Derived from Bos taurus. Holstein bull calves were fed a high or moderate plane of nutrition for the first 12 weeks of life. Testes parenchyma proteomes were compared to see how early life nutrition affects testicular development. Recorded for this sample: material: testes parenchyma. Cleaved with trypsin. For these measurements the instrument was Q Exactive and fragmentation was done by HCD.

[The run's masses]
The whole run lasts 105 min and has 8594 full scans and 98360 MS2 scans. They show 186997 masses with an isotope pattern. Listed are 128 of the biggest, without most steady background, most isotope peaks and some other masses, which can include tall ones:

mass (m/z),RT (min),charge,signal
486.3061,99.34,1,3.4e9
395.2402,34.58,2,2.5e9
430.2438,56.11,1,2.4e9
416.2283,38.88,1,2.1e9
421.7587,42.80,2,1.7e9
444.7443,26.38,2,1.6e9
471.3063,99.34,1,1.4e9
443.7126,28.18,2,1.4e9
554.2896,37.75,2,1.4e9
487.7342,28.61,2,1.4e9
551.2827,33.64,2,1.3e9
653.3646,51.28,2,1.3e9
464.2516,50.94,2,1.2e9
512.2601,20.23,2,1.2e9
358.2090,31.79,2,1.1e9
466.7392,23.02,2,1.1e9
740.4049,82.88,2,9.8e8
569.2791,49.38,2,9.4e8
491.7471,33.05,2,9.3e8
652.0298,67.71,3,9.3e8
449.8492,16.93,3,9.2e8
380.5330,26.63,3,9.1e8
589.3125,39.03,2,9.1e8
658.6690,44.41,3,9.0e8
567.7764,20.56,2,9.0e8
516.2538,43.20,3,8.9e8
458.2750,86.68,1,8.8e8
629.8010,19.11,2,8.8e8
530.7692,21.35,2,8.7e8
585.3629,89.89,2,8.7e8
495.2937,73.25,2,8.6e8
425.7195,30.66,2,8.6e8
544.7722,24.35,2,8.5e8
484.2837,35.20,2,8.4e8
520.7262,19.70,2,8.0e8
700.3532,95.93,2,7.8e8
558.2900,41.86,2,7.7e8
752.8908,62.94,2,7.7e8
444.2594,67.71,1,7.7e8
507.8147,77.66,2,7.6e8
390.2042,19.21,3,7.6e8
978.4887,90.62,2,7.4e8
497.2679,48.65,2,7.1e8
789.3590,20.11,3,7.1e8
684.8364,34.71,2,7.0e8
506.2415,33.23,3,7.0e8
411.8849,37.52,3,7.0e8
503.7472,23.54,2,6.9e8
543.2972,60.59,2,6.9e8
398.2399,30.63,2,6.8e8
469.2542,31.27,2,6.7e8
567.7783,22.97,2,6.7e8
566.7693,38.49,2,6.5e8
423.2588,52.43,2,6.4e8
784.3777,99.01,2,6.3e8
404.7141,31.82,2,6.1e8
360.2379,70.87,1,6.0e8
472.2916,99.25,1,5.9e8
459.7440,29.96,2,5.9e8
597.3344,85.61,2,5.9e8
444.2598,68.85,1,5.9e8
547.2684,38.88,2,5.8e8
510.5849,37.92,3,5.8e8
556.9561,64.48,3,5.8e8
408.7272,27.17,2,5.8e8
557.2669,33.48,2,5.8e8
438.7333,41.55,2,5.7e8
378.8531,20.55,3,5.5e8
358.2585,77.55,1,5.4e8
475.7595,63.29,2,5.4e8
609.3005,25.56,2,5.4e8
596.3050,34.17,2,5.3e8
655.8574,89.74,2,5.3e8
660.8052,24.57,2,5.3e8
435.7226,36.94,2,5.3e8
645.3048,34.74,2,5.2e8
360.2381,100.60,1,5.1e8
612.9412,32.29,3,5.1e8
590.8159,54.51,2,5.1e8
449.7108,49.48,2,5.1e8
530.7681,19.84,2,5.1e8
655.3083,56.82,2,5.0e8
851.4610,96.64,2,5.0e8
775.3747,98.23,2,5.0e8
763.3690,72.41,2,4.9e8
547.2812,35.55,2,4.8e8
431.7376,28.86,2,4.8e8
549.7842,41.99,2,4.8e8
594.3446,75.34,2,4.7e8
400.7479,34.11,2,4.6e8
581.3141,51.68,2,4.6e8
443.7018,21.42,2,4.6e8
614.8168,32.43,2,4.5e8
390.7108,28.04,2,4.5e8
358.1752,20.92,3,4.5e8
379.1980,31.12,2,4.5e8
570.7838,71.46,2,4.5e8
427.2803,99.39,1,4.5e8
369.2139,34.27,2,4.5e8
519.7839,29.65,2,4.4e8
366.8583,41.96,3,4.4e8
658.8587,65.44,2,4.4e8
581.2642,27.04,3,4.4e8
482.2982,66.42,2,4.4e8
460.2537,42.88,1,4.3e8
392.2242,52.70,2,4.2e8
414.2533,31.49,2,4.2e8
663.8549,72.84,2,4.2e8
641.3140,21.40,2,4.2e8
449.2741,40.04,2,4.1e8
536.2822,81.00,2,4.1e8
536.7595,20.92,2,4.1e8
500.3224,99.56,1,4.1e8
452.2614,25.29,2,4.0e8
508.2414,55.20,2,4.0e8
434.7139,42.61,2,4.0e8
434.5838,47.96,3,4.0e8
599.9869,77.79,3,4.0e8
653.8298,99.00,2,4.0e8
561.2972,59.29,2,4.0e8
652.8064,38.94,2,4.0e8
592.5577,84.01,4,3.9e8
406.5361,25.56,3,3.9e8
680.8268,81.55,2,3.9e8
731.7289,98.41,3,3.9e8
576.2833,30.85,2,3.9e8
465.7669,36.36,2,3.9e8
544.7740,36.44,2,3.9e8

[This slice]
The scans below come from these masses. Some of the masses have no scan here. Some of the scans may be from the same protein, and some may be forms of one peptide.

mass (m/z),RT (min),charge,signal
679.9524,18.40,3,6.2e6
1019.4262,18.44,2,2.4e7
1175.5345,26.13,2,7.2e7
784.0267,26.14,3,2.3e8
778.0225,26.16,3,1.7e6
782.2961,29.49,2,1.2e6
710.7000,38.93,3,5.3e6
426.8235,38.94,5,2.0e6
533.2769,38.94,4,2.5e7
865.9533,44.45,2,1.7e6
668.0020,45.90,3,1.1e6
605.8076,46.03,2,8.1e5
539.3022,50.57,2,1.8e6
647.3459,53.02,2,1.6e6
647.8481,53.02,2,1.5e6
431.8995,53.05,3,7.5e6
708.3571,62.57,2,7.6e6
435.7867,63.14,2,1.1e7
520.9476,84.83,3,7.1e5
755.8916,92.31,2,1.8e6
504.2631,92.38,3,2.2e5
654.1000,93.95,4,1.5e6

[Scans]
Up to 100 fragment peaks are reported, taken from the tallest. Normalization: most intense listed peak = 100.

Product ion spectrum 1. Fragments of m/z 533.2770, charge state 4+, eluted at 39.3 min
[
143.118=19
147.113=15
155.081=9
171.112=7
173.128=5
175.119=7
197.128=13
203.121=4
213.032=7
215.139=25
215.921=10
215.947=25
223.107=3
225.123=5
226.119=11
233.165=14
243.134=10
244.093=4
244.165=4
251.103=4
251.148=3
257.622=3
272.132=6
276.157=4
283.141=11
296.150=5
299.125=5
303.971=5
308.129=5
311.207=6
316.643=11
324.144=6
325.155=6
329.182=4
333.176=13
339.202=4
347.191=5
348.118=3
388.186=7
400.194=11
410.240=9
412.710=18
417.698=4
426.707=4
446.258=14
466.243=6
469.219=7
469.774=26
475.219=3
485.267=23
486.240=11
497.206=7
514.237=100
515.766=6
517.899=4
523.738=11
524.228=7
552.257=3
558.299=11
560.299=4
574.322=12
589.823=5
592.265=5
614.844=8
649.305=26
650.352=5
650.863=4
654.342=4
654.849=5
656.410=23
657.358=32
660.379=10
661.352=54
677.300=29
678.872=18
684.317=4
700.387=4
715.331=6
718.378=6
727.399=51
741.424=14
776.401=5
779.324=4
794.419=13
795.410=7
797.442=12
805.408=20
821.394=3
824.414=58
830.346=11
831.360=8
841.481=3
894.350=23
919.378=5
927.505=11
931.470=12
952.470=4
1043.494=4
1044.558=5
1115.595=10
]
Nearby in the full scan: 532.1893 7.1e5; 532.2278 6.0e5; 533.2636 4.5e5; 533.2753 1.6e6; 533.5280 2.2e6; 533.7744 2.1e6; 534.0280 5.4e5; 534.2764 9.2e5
Likeliest peptide: RDQNYPGAIAIHHPNVAEK
Est. probability: 0.99
From: Protease 1 (P15636, Achromobacter lyticus), a common contaminant
Peak assignments: 147.11 y1+, 226.12 int. PGA, 257.62 b4++, 272.13 b2+, 276.16 y2+, 329.18 y6++, 339.20 int. PGAI, 347.19 y3+, 400.19 b3+, 410.24 int. PGAIA, 446.26 y4+, 466.24 y8++, 485.27 y14+++, 486.24 a4+, 497.21 b4-NH3+, 514.24 b4+, 558.30 y10++, 560.30 y5+, 614.84 y11++, 649.31 a5+, 650.35 y12++, 657.36 y6+, 677.30 b5+, 678.87 y13++, 727.40 y14++, 776.40 y7-H2O+, 794.42 y7+, 931.47 y8+, 1044.56 y9+, 1115.60 y10+

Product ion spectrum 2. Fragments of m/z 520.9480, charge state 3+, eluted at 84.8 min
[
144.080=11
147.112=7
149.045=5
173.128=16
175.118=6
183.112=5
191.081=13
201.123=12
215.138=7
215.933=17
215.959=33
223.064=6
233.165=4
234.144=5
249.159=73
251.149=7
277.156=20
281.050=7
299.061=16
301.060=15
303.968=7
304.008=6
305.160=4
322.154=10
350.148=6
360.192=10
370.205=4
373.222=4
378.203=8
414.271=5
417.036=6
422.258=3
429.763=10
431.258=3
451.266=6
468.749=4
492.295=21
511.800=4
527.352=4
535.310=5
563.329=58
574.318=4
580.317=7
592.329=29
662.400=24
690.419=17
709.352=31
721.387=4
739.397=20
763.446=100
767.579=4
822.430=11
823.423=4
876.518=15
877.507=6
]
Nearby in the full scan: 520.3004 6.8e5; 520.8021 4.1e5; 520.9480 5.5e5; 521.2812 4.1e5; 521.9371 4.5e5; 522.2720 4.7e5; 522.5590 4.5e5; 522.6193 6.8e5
Likeliest peptide: HLTVEELFGTSLSK
Est. probability: 0.99
From: 5'-(N(7)-methylguanosine 5'-triphospho)-[mRNA] hydrolase (DCP1A, A7MAZ9)
Peak assignments: 147.11 y1+, 234.14 y2+, 251.15 b2+, 370.21 y7++, 451.27 b4+, 535.31 y5+, 574.32 y6-H2O+, 580.32 b5+, 592.33 y6+, 709.35 b6+, 721.39 y7-H2O+, 739.40 y7+, 822.43 b7+
Probably co-isolated: YLTVAAVFR (2+), giving 175.12 y1+, 277.16 b2+, 378.20 b3+, 492.30 y4+, 563.33 y5+, 662.40 y6+, 763.45 y7+

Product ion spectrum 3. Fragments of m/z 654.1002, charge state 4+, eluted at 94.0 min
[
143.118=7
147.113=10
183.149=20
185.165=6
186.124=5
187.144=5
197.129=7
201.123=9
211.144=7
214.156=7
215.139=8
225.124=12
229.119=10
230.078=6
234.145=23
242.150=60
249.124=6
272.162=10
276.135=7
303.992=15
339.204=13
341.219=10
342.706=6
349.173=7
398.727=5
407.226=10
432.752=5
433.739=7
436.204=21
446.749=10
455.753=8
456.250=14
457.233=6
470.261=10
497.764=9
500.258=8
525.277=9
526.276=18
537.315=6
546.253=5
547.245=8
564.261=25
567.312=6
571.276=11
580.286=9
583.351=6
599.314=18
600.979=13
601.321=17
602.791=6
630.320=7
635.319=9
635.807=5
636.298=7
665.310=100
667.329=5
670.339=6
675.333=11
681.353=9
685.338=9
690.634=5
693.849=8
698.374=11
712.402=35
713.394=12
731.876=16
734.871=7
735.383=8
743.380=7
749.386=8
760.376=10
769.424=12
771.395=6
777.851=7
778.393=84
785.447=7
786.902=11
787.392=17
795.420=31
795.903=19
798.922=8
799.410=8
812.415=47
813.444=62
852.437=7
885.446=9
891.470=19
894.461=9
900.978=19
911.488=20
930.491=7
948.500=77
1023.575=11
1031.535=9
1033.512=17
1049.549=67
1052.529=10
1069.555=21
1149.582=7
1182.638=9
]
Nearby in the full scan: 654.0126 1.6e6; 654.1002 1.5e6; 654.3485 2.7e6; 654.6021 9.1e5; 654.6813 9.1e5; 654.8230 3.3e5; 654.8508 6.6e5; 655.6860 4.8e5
Likeliest peptide: DVRDILTPIQIEATYHLGHHVVS
Est. probability: 0.90
From: Integrin subunit alpha 4 (ITGA4, F1MEF6)
Peak assignments: 407.23 b7++, 446.75 b8-H2O++, 455.75 b8++, 567.31 b10-H2O++, 599.31 b5+, 600.98 y16+++, 635.32 y6+, 675.33 y12++, 712.40 b6+, 731.88 y13++, 785.45 a7+, 786.90 y14-H2O++, 787.39 y14-NH3++, 795.90 y14++, 813.44 b7+, 852.44 y15++, 900.98 y16++, 1023.58 b9+, 1149.58 y10+

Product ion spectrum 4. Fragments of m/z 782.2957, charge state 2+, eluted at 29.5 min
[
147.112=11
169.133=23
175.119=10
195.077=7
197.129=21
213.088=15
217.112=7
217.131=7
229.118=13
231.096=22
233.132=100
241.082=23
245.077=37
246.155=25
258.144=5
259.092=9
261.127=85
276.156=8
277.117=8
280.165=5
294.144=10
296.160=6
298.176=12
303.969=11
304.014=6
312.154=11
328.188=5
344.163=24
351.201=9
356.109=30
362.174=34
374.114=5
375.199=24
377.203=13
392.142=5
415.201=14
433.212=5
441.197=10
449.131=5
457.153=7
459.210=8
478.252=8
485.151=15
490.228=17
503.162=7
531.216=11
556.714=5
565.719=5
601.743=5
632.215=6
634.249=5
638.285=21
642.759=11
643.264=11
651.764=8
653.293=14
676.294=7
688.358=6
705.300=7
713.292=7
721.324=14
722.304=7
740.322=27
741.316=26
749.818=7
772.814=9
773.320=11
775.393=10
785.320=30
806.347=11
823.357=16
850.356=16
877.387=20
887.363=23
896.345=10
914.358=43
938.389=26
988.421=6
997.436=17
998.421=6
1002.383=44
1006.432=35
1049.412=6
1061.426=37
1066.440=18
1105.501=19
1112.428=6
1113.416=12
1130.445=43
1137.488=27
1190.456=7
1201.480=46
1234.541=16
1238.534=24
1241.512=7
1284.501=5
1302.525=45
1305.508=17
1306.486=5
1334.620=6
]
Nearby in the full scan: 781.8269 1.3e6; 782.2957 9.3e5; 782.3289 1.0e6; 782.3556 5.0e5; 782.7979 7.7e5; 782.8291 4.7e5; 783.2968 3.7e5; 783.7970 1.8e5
Likeliest peptide: EEDEFEM(ox)C(cam)TTEK
Est. probability: 0.99
From: Integrin subunit alpha 4 (ITGA4, F1MEF6)
Peak assignments: 147.11 y1+, 231.10 a2+, 241.08 b2-H2O+, 258.14 y2-H2O+, 259.09 b2+, 276.16 y2+, 356.11 b3-H2O+, 374.11 b3+, 377.20 y3+, 392.14 int. DEF, 478.25 y4+, 485.15 b4-H2O+, 503.16 b4+, 531.22 y8++, 632.22 b5-H2O+, 638.29 y5+, 785.32 y6+, 850.36 y7-CH4SO+, 896.35 y7-H2O+, 914.36 y7+, 1061.43 y8+, 1190.46 y9+, 1305.51 y10+
Probably co-isolated: M(ox)LTAQDM(ox)SYDEAR (2+), giving 175.12 y1+, 246.16 y2+, 261.13 b2+, 362.17 b3+, 375.20 y3+, 433.21 b4+, 490.23 y4+, 676.29 b6+, 740.32 y6+, 1002.38 y8+, 1130.45 y9+, 1201.48 y10+, 1302.53 y11+

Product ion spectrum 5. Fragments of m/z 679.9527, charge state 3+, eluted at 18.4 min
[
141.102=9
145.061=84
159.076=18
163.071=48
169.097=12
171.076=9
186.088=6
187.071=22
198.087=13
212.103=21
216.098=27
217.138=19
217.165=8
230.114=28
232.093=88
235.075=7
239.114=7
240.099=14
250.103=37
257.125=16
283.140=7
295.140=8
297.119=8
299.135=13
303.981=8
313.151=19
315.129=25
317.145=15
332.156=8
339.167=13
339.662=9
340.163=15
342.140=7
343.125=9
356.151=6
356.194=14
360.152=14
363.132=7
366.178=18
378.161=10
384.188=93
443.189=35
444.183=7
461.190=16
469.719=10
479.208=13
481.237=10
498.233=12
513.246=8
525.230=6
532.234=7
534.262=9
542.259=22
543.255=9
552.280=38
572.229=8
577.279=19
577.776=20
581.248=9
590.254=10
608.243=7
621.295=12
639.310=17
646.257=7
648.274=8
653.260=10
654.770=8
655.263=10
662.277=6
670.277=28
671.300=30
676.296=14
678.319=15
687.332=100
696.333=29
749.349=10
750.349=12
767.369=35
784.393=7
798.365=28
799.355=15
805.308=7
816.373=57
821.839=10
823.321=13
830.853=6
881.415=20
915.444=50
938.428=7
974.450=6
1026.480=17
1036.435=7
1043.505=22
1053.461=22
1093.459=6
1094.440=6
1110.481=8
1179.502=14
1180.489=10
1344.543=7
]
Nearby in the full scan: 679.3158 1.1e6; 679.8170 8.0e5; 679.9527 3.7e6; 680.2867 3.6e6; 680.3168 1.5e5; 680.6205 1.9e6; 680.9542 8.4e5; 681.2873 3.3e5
Likeliest peptide: APNTPASGANGDGSM(ox)SQTQSGS
Est. probability: 0.99
From: Protease 1 (P15636, Achromobacter lyticus), a common contaminant
Peak assignments: 141.10 a2+, 145.06 y2-H2O+, 159.08 int. AS, 163.07 y2+, 169.10 b2+, 186.09 int. AN, 198.09 int. NT-H2O, 212.10 int. PN, 216.10 int. NT, 230.11 int. QT, 232.09 y3-H2O+, 235.08 int. SM(ox), 250.10 y3+, 283.14 b3+, 295.14 int. PNT-H2O, 299.14 int. SQT-H2O, 313.15 int. PNT, 317.15 int. SQT, 356.19 a4+, 360.15 y4-H2O+, 363.13 int. M(ox)SQ, 366.18 b4-H2O+, 378.16 y4+, 384.19 b4+, 479.21 y5+, 481.24 b5+, 498.23 int. PASGAN, 534.26 b6-H2O+, 552.28 b6+, 621.30 b7-H2O+, 639.31 b7+, 676.30 y7-H2O+, 678.32 b8-H2O+, 696.33 b8+, 749.35 b9-H2O+, 750.35 b9-NH3+, 767.37 b9+, 823.32 y8-H2O+, 881.42 b10+, 938.43 b11+, 1036.44 b12-NH3+, 1053.46 b12+, 1093.46 b13-NH3+, 1110.48 b13+, 1179.50 b14-H2O+, 1180.49 b14-NH3+, 1344.54 b15+

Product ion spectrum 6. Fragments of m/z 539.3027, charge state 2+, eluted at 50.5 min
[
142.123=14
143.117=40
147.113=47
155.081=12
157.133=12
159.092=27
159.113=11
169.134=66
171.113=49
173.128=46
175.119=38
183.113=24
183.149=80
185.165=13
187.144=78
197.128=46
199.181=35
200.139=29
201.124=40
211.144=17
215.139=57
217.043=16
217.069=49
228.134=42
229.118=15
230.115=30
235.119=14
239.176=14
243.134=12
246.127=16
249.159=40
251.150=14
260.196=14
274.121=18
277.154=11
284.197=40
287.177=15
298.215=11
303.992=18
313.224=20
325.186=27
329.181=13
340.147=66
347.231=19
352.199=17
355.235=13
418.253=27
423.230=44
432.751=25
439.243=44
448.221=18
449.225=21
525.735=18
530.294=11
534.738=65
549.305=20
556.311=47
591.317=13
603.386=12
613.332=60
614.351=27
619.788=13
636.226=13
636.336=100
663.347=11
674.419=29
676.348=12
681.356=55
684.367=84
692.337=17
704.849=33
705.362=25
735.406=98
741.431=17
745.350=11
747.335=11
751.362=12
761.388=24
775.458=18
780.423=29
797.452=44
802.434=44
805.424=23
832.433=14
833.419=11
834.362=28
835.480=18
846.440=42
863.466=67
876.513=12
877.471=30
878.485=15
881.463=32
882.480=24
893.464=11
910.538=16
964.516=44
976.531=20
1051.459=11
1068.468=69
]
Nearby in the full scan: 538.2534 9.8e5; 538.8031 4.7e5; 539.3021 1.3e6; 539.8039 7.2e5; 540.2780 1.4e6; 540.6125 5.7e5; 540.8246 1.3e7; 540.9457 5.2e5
Likeliest peptide: ITQVSMASLK
Est. probability: 0.99
From: Exocyst complex component 2 (EXOC2, E1BDW9)
Peak assignments: 147.11 y1+, 187.14 a2+, 197.13 b2-H2O+, 215.14 b2+, 260.20 y2+, 325.19 b3-H2O+, 329.18 int. TQV, 347.23 y3+, 423.23 y8-H2O++, 530.29 precursor-H2O++, 549.31 y5+, 636.34 y6+, 735.41 y7+, 846.44 y8-NH3+, 863.47 y8+, 964.52 y9+

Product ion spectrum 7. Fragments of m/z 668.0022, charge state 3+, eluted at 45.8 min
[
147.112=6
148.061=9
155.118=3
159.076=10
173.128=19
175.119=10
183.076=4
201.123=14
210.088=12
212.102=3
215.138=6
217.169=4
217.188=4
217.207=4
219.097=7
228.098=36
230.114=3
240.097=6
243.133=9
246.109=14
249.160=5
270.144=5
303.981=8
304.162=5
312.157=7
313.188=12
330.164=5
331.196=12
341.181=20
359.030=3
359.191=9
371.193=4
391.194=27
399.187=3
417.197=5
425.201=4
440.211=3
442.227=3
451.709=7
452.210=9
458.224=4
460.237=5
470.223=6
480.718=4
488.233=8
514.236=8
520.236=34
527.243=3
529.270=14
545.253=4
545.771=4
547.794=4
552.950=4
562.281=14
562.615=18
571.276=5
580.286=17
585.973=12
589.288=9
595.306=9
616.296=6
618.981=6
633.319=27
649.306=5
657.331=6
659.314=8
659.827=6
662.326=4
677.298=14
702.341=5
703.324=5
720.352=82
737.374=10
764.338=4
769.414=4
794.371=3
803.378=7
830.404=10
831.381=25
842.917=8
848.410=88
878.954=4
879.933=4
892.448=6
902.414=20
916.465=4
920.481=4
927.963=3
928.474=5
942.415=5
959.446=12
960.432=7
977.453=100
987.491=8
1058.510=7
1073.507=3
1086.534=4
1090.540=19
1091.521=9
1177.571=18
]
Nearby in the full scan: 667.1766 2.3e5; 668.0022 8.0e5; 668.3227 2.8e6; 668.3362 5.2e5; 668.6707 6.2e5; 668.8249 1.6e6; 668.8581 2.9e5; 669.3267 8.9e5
Compared with scan 1, this peptide measures about 128.09 Da lighter. Recurring here: scan 1's b4+ and b5+. Moved by the same mass: that scan's y2+ to 148.06 (y1+ here), y3+ to 219.10 (y2+ here), y6+ to 529.27 (y5+ here), y8+ to 803.38 (y7+ here), y9+ to 916.47 (y8+ here).
Likeliest peptide: RDQNYPGAIAIHHPNVAE
Est. probability: 0.99
From: Protease 1 (P15636, Achromobacter lyticus), a common contaminant
Peak assignments: 148.06 y1+, 219.10 y2+, 451.71 b8++, 514.24 b4+, 529.27 y5+, 649.31 y6-NH3+, 659.83 b12-H2O++, 662.33 precursor-NH3+++, 677.30 b5+, 737.37 b13++, 803.38 y7+, 831.38 b7+, 842.92 b15++, 892.45 b16++, 902.41 b8+, 916.47 y8+, 927.96 b17++, 987.49 y9+, 1086.53 b10+

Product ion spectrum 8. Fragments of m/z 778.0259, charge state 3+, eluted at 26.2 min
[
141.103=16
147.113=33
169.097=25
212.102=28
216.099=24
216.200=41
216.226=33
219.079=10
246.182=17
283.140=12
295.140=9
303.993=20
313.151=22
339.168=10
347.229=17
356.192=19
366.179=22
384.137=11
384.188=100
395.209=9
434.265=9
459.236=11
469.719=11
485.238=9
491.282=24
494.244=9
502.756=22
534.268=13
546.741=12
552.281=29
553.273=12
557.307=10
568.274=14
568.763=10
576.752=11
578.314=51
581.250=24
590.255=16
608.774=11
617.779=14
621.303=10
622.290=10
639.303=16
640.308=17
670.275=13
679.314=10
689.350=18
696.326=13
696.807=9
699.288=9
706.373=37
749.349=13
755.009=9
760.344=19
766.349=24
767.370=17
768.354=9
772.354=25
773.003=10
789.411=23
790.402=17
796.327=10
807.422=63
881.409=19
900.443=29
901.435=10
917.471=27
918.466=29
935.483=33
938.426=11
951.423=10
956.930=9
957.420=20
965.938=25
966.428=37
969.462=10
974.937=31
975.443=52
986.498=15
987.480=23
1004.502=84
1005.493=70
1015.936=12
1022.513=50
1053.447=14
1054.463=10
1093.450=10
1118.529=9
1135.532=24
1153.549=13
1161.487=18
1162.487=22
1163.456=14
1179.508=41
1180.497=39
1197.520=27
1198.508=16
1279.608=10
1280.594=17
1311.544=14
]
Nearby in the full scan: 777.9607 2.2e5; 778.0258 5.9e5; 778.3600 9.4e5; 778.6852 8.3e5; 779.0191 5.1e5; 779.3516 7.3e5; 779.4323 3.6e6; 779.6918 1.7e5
Likeliest peptide: APNTPASGANGDGSMS(-h2o)QTQSGSTVK
Est. probability: 0.35
Other possibilities: APNTPASGANGDGS(-h2o)MSQTQSGSTVK 0.25; APNTPASGANGD(-h2o)GSMSQTQSGSTVK 0.20; APNTPASGANGDGSMSQT(-h2o)QSGSTVK 0.05
Positional isomers that this scan does not fully resolve.
From: Protease 1 (P15636, Achromobacter lyticus), a common contaminant
Peak assignments for the leading candidate: 141.10 a2+, 147.11 y1+, 169.10 b2+, 212.10 int. PN, 216.10 int. NT, 219.08 int. SM, 246.18 y2+, 283.14 b3+, 295.14 int. PNT-H2O, 313.15 int. PNT, 347.23 y3+, 356.19 a4+, 366.18 b4-H2O+, 384.19 b4+, 395.21 y8-H2O++, 434.27 y4+, 459.24 y9-H2O++, 491.28 y5+, 494.24 y10-NH3++, 502.76 y10++, 534.27 b6-H2O+, 552.28 b6+, 568.27 y11++, 578.31 y6+, 621.30 b7-H2O+, 622.29 b7-NH3+, 639.30 b7+, 640.31 y13++, 679.31 b8-NH3+, 689.35 y7-NH3+, 696.33 b8+, 706.37 y7+, 749.35 b9-H2O+, 767.37 b9+, 772.35 precursor-NH3+++, 789.41 y8-H2O+, 790.40 y8-NH3+, 807.42 y8+, 881.41 b10+, 917.47 y9-H2O+, 918.47 y9-NH3+, 935.48 y9+, 938.43 b11+, 965.94 y21-H2O++, 966.43 y21-NH3++, 974.94 y21++, 975.44 y21++ M+1, 986.50 y10-H2O+, 987.48 y10-NH3+, 1004.50 y10+, 1053.45 b12+, 1093.45 b13-NH3+, 1118.53 y11-NH3+, 1135.53 y11+, 1179.51 b14-H2O+, 1180.50 b14-NH3+, 1197.52 b14+, 1279.61 y13+, 1311.54 b15-NH3+

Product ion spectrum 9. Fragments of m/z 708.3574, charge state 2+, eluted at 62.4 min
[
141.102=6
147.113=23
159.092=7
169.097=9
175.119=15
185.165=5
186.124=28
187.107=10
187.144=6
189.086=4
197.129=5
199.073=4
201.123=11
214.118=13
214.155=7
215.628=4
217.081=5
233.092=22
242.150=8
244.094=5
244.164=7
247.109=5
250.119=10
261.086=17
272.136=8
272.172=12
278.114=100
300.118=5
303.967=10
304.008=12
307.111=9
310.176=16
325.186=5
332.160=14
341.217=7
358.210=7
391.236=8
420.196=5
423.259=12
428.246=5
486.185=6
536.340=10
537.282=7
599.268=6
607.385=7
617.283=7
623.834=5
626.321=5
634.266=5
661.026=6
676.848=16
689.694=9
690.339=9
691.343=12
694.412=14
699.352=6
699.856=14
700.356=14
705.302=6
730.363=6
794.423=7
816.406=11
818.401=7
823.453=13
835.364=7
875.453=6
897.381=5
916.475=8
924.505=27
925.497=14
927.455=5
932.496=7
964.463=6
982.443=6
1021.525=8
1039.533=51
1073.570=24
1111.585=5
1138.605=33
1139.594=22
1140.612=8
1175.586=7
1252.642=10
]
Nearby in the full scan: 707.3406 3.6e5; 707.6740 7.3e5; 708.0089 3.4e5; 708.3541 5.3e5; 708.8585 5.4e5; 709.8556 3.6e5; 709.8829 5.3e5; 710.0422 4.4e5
Likeliest peptide: YNVDTESALLYK
Est. probability: 0.99
From: Integrin subunit alpha 4 (ITGA4, F1MEF6)
Peak assignments: 147.11 y1+, 250.12 a2+, 261.09 b2-NH3+, 278.11 b2+, 310.18 y2+, 423.26 y3+, 536.34 y4+, 607.39 y5+, 694.41 y6+, 699.35 precursor-H2O++, 823.45 y7+, 924.51 y8+, 1021.53 y9-H2O+, 1039.53 y9+, 1138.61 y10+, 1252.64 y11+

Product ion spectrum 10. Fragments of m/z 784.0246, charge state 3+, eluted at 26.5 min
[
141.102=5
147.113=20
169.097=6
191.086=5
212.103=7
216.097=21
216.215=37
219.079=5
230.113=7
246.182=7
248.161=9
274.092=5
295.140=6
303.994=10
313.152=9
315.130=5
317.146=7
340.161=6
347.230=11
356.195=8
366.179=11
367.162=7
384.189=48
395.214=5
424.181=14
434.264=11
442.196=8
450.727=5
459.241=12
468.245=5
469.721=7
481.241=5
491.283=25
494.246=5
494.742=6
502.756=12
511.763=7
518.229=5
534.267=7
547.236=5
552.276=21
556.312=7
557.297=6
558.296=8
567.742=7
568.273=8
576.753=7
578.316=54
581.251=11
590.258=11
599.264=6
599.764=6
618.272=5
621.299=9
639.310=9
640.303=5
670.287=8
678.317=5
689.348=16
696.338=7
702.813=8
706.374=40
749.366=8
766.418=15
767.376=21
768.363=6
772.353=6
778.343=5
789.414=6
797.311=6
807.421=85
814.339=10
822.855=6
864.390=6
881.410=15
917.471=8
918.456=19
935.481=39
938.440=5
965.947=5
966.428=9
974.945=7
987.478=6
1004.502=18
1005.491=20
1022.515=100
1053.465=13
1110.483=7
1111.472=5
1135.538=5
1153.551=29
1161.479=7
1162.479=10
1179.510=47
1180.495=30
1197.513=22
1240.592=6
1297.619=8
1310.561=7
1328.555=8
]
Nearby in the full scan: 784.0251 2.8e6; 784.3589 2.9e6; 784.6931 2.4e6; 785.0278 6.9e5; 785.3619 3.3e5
Against scan 5, this peptide measures about 312.22 Da heavier. Shared peaks include that scan's b6+, b7+, b8+, b9+, b10+, b11+, b12+ and b13+.
Likeliest peptide: APNTPASGANGDGSMSQTQSGSTVK
Est. probability: 0.98
From: Protease 1 (P15636, Achromobacter lyticus), a common contaminant
Peak assignments: 141.10 a2+, 147.11 y1+, 169.10 b2+, 191.09 int. SM-CO, 212.10 int. PN, 216.10 int. NT, 219.08 int. SM, 230.11 int. QT, 246.18 y2+, 295.14 int. PNT-H2O, 313.15 int. PNT, 317.15 int. SQT, 347.23 y3+, 356.20 a4+, 366.18 b4-H2O+, 367.16 b4-NH3+, 384.19 b4+, 395.21 y8-H2O++, 434.26 y4+, 459.24 y9-H2O++, 468.25 y9++, 481.24 b5+, 491.28 y5+, 502.76 y10-H2O++, 511.76 y10++, 534.27 b6-H2O+, 552.28 b6+, 568.27 y11-H2O++, 578.32 y6+, 621.30 b7-H2O+, 639.31 b7+, 640.30 y13-H2O++, 678.32 b8-H2O+, 689.35 y7-NH3+, 696.34 b8+, 706.37 y7+, 749.37 b9-H2O+, 767.38 b9+, 778.34 precursor-NH3+++, 789.41 y8-H2O+, 807.42 y8+, 864.39 b10-NH3+, 881.41 b10+, 917.47 y9-H2O+, 918.46 y9-NH3+, 935.48 y9+, 938.44 b11+, 974.95 y21-H2O++, 1004.50 y10-H2O+, 1005.49 y10-NH3+, 1022.52 y10+, 1053.47 b12+, 1110.48 b13+, 1135.54 y11-H2O+, 1153.55 y11+, 1179.51 b14-H2O+, 1180.50 b14-NH3+, 1197.51 b14+, 1240.59 y12+, 1297.62 y13+, 1310.56 b15-H2O+, 1328.56 b15+

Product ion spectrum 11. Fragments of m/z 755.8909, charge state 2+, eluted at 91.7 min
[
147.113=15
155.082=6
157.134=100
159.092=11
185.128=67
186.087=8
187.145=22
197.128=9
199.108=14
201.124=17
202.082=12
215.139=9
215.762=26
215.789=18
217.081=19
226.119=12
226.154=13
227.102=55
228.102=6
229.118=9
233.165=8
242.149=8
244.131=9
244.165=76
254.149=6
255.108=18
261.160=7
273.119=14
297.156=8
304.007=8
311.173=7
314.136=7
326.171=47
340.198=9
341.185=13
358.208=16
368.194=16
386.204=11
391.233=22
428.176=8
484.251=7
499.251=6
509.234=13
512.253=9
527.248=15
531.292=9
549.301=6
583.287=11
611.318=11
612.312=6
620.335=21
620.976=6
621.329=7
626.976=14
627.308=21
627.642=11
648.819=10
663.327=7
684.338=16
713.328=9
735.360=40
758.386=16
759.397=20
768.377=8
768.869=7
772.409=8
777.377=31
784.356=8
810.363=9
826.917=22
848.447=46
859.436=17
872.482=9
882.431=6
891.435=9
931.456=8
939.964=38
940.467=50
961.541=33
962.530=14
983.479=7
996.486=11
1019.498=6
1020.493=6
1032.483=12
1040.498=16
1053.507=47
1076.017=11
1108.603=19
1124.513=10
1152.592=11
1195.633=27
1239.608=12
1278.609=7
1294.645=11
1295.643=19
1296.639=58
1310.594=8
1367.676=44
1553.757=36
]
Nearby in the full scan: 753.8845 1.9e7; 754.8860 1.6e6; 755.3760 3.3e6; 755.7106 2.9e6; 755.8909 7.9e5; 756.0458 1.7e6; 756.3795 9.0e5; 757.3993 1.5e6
Likeliest peptide: TDVSFLLDASSLSR
Est. probability: 0.90
From: Integrin subunit alpha 4 (ITGA4, F1MEF6)
Peak assignments: 217.08 b2+, 358.21 y3-NH3+, 531.29 y5-H2O+, 549.30 y5+, 620.34 y6+, 663.33 b6+, 735.36 y7+, 848.45 y8+, 891.44 b8+, 961.54 y9+, 1108.60 y10+, 1195.63 y11+
Probably co-isolated: LAGGSPEVWAGSVGHTFGYFPK (3+), giving 147.11 y1+, 185.13 b2+, 242.15 b3+, 244.17 y2+, 386.20 b5+, 391.23 y3+, 611.32 y5+, 758.39 y6+, 859.44 y7+, 1053.51 y9+, 1239.61 y11+, 1296.64 y12+, 1367.68 y13+, 1553.76 y14+

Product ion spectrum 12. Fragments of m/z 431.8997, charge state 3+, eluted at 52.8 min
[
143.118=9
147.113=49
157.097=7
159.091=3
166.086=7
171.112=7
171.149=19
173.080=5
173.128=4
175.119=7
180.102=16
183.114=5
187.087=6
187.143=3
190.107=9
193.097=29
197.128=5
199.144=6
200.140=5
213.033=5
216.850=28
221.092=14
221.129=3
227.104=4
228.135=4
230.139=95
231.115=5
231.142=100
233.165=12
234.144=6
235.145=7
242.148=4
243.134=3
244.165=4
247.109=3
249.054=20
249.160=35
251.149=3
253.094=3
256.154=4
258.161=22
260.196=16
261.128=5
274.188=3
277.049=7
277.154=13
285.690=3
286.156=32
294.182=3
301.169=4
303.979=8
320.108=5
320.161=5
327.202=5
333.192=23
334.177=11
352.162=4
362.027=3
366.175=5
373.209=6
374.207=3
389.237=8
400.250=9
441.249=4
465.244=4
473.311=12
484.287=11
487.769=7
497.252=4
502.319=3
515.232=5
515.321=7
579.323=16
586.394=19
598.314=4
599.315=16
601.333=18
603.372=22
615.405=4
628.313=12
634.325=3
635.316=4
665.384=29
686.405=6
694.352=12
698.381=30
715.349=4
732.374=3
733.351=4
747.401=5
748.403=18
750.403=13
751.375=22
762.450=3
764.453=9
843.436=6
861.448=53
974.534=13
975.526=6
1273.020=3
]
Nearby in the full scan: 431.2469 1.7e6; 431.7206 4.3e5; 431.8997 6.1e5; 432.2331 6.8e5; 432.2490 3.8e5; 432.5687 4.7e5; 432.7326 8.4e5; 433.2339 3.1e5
Likeliest peptide: VGYIYVDHLSK
Est. probability: 0.99
From: Integrin subunit alpha 4 (ITGA4, F1MEF6)
Peak assignments: 147.11 y1+, 157.10 b2+, 234.14 y2+, 320.16 b3+, 484.29 y4+, 487.77 y8++, 599.32 y5+, 698.38 y6+, 843.44 y7-H2O+, 861.45 y7+, 974.53 y8+

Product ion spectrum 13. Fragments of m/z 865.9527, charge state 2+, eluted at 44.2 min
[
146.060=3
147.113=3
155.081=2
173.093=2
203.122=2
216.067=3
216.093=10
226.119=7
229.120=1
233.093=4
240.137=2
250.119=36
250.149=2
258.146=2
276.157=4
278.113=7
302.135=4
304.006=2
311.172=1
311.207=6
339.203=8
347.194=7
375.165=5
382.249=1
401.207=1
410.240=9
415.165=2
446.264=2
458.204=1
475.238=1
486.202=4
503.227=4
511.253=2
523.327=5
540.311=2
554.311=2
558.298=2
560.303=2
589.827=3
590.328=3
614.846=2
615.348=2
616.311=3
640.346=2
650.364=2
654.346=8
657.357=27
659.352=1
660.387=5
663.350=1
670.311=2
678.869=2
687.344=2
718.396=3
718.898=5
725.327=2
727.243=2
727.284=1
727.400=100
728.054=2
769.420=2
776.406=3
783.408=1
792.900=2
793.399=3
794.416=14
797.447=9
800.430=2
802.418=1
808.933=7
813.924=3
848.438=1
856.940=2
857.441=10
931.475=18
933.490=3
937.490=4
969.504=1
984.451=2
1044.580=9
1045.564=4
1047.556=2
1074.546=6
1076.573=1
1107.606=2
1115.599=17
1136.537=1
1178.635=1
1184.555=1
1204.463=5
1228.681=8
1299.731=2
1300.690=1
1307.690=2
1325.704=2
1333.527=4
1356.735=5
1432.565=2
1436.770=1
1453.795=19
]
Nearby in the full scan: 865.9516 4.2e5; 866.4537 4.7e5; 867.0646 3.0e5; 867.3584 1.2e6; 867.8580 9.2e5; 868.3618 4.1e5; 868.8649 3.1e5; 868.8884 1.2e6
Compared with scan 1, this peptide measures about 399.19 Da lighter. Recurring here: that scan's y7+, y8+, y10+, y10++, y11++, y12++, y13++ and y14++. Shifted by that mass: that scan's b5+ to 278.11 (b2+ here).
Likeliest peptide: NYPGAIAIHHPNVAEK
Est. probability: 0.99
From: Protease 1 (P15636, Achromobacter lyticus), a common contaminant
Peak assignments: 147.11 y1+, 155.08 int. PG, 226.12 int. PGA, 250.12 a2+, 258.15 y2-H2O+, 276.16 y2+, 278.11 b2+, 311.17 int. PNV, 339.20 int. PGAI, 347.19 y3+, 375.17 b3+, 410.24 int. PGAIA, 415.17 b4-NH3+, 446.26 y4+, 486.20 b5-NH3+, 503.23 b5+, 511.25 int. PNVAE, 523.33 int. PGAIAI, 558.30 y10++, 560.30 y5+, 614.85 y11++, 615.35 y11++ M+1, 616.31 b6+, 650.36 y12++, 657.36 y6+, 659.35 a7+, 670.31 b7-NH3+, 678.87 y13++, 687.34 b7+, 718.40 y14-H2O++, 718.90 y14-NH3++, 727.40 y14++, 776.41 y7-H2O+, 783.41 b8-NH3+, 792.90 b15++, 793.40 b15++ M+1, 794.42 y7+, 800.43 b8+, 808.93 y15++, 856.94 precursor-H2O++, 857.44 precursor-NH3++, 931.48 y8+, 937.49 b9+, 1074.55 b10+, 1115.60 y10+, 1228.68 y11+, 1299.73 y12+, 1356.74 y13+, 1436.77 y14-NH3+, 1453.80 y14+

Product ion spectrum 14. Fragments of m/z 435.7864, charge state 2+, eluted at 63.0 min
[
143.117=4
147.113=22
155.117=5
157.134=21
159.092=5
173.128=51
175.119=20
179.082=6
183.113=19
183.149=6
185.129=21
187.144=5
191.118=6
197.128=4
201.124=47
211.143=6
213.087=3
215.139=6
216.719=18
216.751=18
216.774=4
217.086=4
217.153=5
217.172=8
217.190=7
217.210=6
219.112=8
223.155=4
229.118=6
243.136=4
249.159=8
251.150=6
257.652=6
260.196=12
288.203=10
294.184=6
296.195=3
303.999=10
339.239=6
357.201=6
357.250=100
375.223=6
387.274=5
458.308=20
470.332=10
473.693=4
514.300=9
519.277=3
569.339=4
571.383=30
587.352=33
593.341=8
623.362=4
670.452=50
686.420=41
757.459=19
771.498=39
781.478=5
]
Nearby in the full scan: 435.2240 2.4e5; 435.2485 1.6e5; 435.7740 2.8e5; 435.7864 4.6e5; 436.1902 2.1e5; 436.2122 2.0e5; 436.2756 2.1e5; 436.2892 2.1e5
Likeliest peptide: VTVTIPLK
Est. probability: 0.99
From: Integrin subunit alpha 4 (ITGA4, F1MEF6)
Peak assignments: 147.11 y1+, 173.13 a2+, 183.11 b2-H2O+, 183.15 int. IP-CO, 187.14 int. TI-CO, 197.13 int. TI-H2O, 201.12 b2+, 211.14 int. IP, 215.14 int. TI, 260.20 y2+, 339.24 y3-H2O+, 357.25 y3+, 470.33 y4+, 571.38 y5+, 670.45 y6+, 771.50 y7+
Probably co-isolated: LAVEAVLR (2+), giving 175.12 y1+, 185.13 b2+, 288.20 y2+, 387.27 y3+, 458.31 y4+, 587.35 y5+, 686.42 y6+, 757.46 y7+

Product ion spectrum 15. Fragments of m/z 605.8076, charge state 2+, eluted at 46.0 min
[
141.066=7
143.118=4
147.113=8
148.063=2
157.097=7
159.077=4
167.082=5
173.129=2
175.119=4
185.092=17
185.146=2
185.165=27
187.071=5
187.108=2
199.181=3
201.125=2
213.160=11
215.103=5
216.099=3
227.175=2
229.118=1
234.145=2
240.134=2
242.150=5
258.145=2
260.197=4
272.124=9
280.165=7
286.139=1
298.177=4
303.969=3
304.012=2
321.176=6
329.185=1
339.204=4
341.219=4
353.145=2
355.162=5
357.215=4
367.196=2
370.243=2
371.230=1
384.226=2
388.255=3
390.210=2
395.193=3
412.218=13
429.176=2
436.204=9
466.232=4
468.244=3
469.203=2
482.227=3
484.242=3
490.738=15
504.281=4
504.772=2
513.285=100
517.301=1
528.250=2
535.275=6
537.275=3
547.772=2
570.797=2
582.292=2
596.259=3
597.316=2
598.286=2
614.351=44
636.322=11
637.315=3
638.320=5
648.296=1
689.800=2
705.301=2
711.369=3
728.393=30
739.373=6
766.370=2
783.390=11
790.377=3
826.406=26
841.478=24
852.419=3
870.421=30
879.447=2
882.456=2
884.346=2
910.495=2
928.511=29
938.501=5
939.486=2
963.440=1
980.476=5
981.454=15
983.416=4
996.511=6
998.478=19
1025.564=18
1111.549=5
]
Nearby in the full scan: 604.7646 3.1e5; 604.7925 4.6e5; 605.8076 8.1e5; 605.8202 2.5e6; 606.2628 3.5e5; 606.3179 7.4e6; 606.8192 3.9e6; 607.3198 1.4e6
Likeliest peptide: VDGISTTFSQR
Est. probability: 0.90
From: Integrin subunit alpha 4 (ITGA4, F1MEF6)
Peak assignments: 175.12 y1+, 187.11 a2+, 215.10 b2+, 272.12 b3+, 367.20 b4-H2O+, 390.21 y3+, 537.28 y4+, 638.32 y5+, 739.37 y6+, 826.41 y7+, 939.49 y8+, 996.51 y9+, 1111.55 y10+
Probably co-isolated: ADPSLNPEQLK (2+), giving 147.11 y1+, 187.07 b2+, 260.20 y2+, 388.26 y3+, 484.24 b5+, 517.30 y4+, 598.29 b6+, 614.35 y5+, 728.39 y6+, 841.48 y7+, 928.51 y8+, 1025.56 y9+

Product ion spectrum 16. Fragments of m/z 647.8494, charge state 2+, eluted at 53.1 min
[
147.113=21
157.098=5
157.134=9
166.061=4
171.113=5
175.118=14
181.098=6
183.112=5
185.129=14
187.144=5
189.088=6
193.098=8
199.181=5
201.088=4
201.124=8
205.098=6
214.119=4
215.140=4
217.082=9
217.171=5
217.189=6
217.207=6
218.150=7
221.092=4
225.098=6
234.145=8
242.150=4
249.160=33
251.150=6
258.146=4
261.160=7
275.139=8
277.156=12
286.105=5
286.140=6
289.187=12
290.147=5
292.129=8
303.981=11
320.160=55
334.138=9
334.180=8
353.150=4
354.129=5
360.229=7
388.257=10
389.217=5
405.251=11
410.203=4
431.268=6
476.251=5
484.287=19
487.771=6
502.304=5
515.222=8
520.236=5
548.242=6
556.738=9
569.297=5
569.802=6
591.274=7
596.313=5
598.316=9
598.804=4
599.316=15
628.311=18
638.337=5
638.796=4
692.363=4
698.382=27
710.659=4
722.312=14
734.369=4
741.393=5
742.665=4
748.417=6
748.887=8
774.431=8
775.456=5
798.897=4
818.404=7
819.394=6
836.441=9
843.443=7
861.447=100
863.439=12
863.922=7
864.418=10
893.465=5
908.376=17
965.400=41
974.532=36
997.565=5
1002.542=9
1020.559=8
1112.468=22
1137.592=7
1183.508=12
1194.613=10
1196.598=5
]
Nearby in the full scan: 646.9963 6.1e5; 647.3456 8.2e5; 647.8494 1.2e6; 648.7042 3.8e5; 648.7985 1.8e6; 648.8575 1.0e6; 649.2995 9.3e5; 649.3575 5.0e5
Likeliest peptide: VGYIYVDHLSK via the M+1 peak
Est. probability: 0.99
From: Integrin subunit alpha 4 (ITGA4, F1MEF6)
Peak assignments: 147.11 y1+, 157.10 b2+, 234.15 y2+, 320.16 b3+, 484.29 y4+, 487.77 y8++, 515.22 int. YVDH, 569.30 y9++, 569.80 y9++ M+1, 596.31 b5+, 599.32 y5+, 638.34 precursor-H2O++, 698.38 y6+, 843.44 y7-H2O+, 861.45 y7+, 974.53 y8+, 1137.59 y9+, 1194.61 y10+

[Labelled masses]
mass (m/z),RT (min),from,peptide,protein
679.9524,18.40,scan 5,APNTPASGANGDGSM(ox)SQTQSGS,"Protease 1 (P15636) of Achromobacter lyticus, a contaminant"
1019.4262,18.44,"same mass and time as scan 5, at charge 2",APNTPASGANGDGSM(ox)SQTQSGS,"Protease 1 (P15636) of Achromobacter lyticus, a contaminant"
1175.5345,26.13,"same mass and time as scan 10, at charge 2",APNTPASGANGDGSMSQTQSGSTVK,"Protease 1 (P15636) of Achromobacter lyticus, a contaminant"
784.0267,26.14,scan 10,APNTPASGANGDGSMSQTQSGSTVK,"Protease 1 (P15636) of Achromobacter lyticus, a contaminant"
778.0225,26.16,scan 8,APNTPASGANGDGSMS(-h2o)QTQSGSTVK (site uncertain),"Protease 1 (P15636) of Achromobacter lyticus, a contaminant"
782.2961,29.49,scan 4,EEDEFEM(ox)C(cam)TTEK,ITGA4
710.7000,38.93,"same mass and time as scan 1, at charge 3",RDQNYPGAIAIHHPNVAEK,"Protease 1 (P15636) of Achromobacter lyticus, a contaminant"
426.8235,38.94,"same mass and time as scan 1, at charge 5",RDQNYPGAIAIHHPNVAEK,"Protease 1 (P15636) of Achromobacter lyticus, a contaminant"
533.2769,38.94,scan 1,RDQNYPGAIAIHHPNVAEK,"Protease 1 (P15636) of Achromobacter lyticus, a contaminant"
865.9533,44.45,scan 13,NYPGAIAIHHPNVAEK,"Protease 1 (P15636) of Achromobacter lyticus, a contaminant"
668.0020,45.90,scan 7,RDQNYPGAIAIHHPNVAE,"Protease 1 (P15636) of Achromobacter lyticus, a contaminant"
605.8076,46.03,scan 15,VDGISTTFSQR,ITGA4
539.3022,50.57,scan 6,ITQVSMASLK,EXOC2
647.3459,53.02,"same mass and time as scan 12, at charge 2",VGYIYVDHLSK,ITGA4
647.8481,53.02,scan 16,VGYIYVDHLSK via the M+1 peak,ITGA4
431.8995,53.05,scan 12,VGYIYVDHLSK,ITGA4
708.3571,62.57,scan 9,YNVDTESALLYK,ITGA4
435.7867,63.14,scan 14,VTVTIPLK,ITGA4
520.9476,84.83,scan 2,HLTVEELFGTSLSK,DCP1A
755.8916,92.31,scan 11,TDVSFLLDASSLSR,ITGA4
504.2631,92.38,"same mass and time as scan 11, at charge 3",TDVSFLLDASSLSR,ITGA4
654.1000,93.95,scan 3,DVRDILTPIQIEATYHLGHHVVS,ITGA4

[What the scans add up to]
- Scans 1, 5, 7, 8, 10 and 13: 5 peptides of Protease 1 (P15636, Achromobacter lyticus), a common contaminant. These scans cover residues 287-311 and 342-360 of its 653 residues.
- Scans 3, 4, 9, 11, 12, 14, 15 and 16: 7 peptides of Integrin subunit alpha 4 (ITGA4, F1MEF6). These scans cover residues 34-45, 407-417, 567-589, 713-737, 764-771 and 793-804 of its 1033 residues.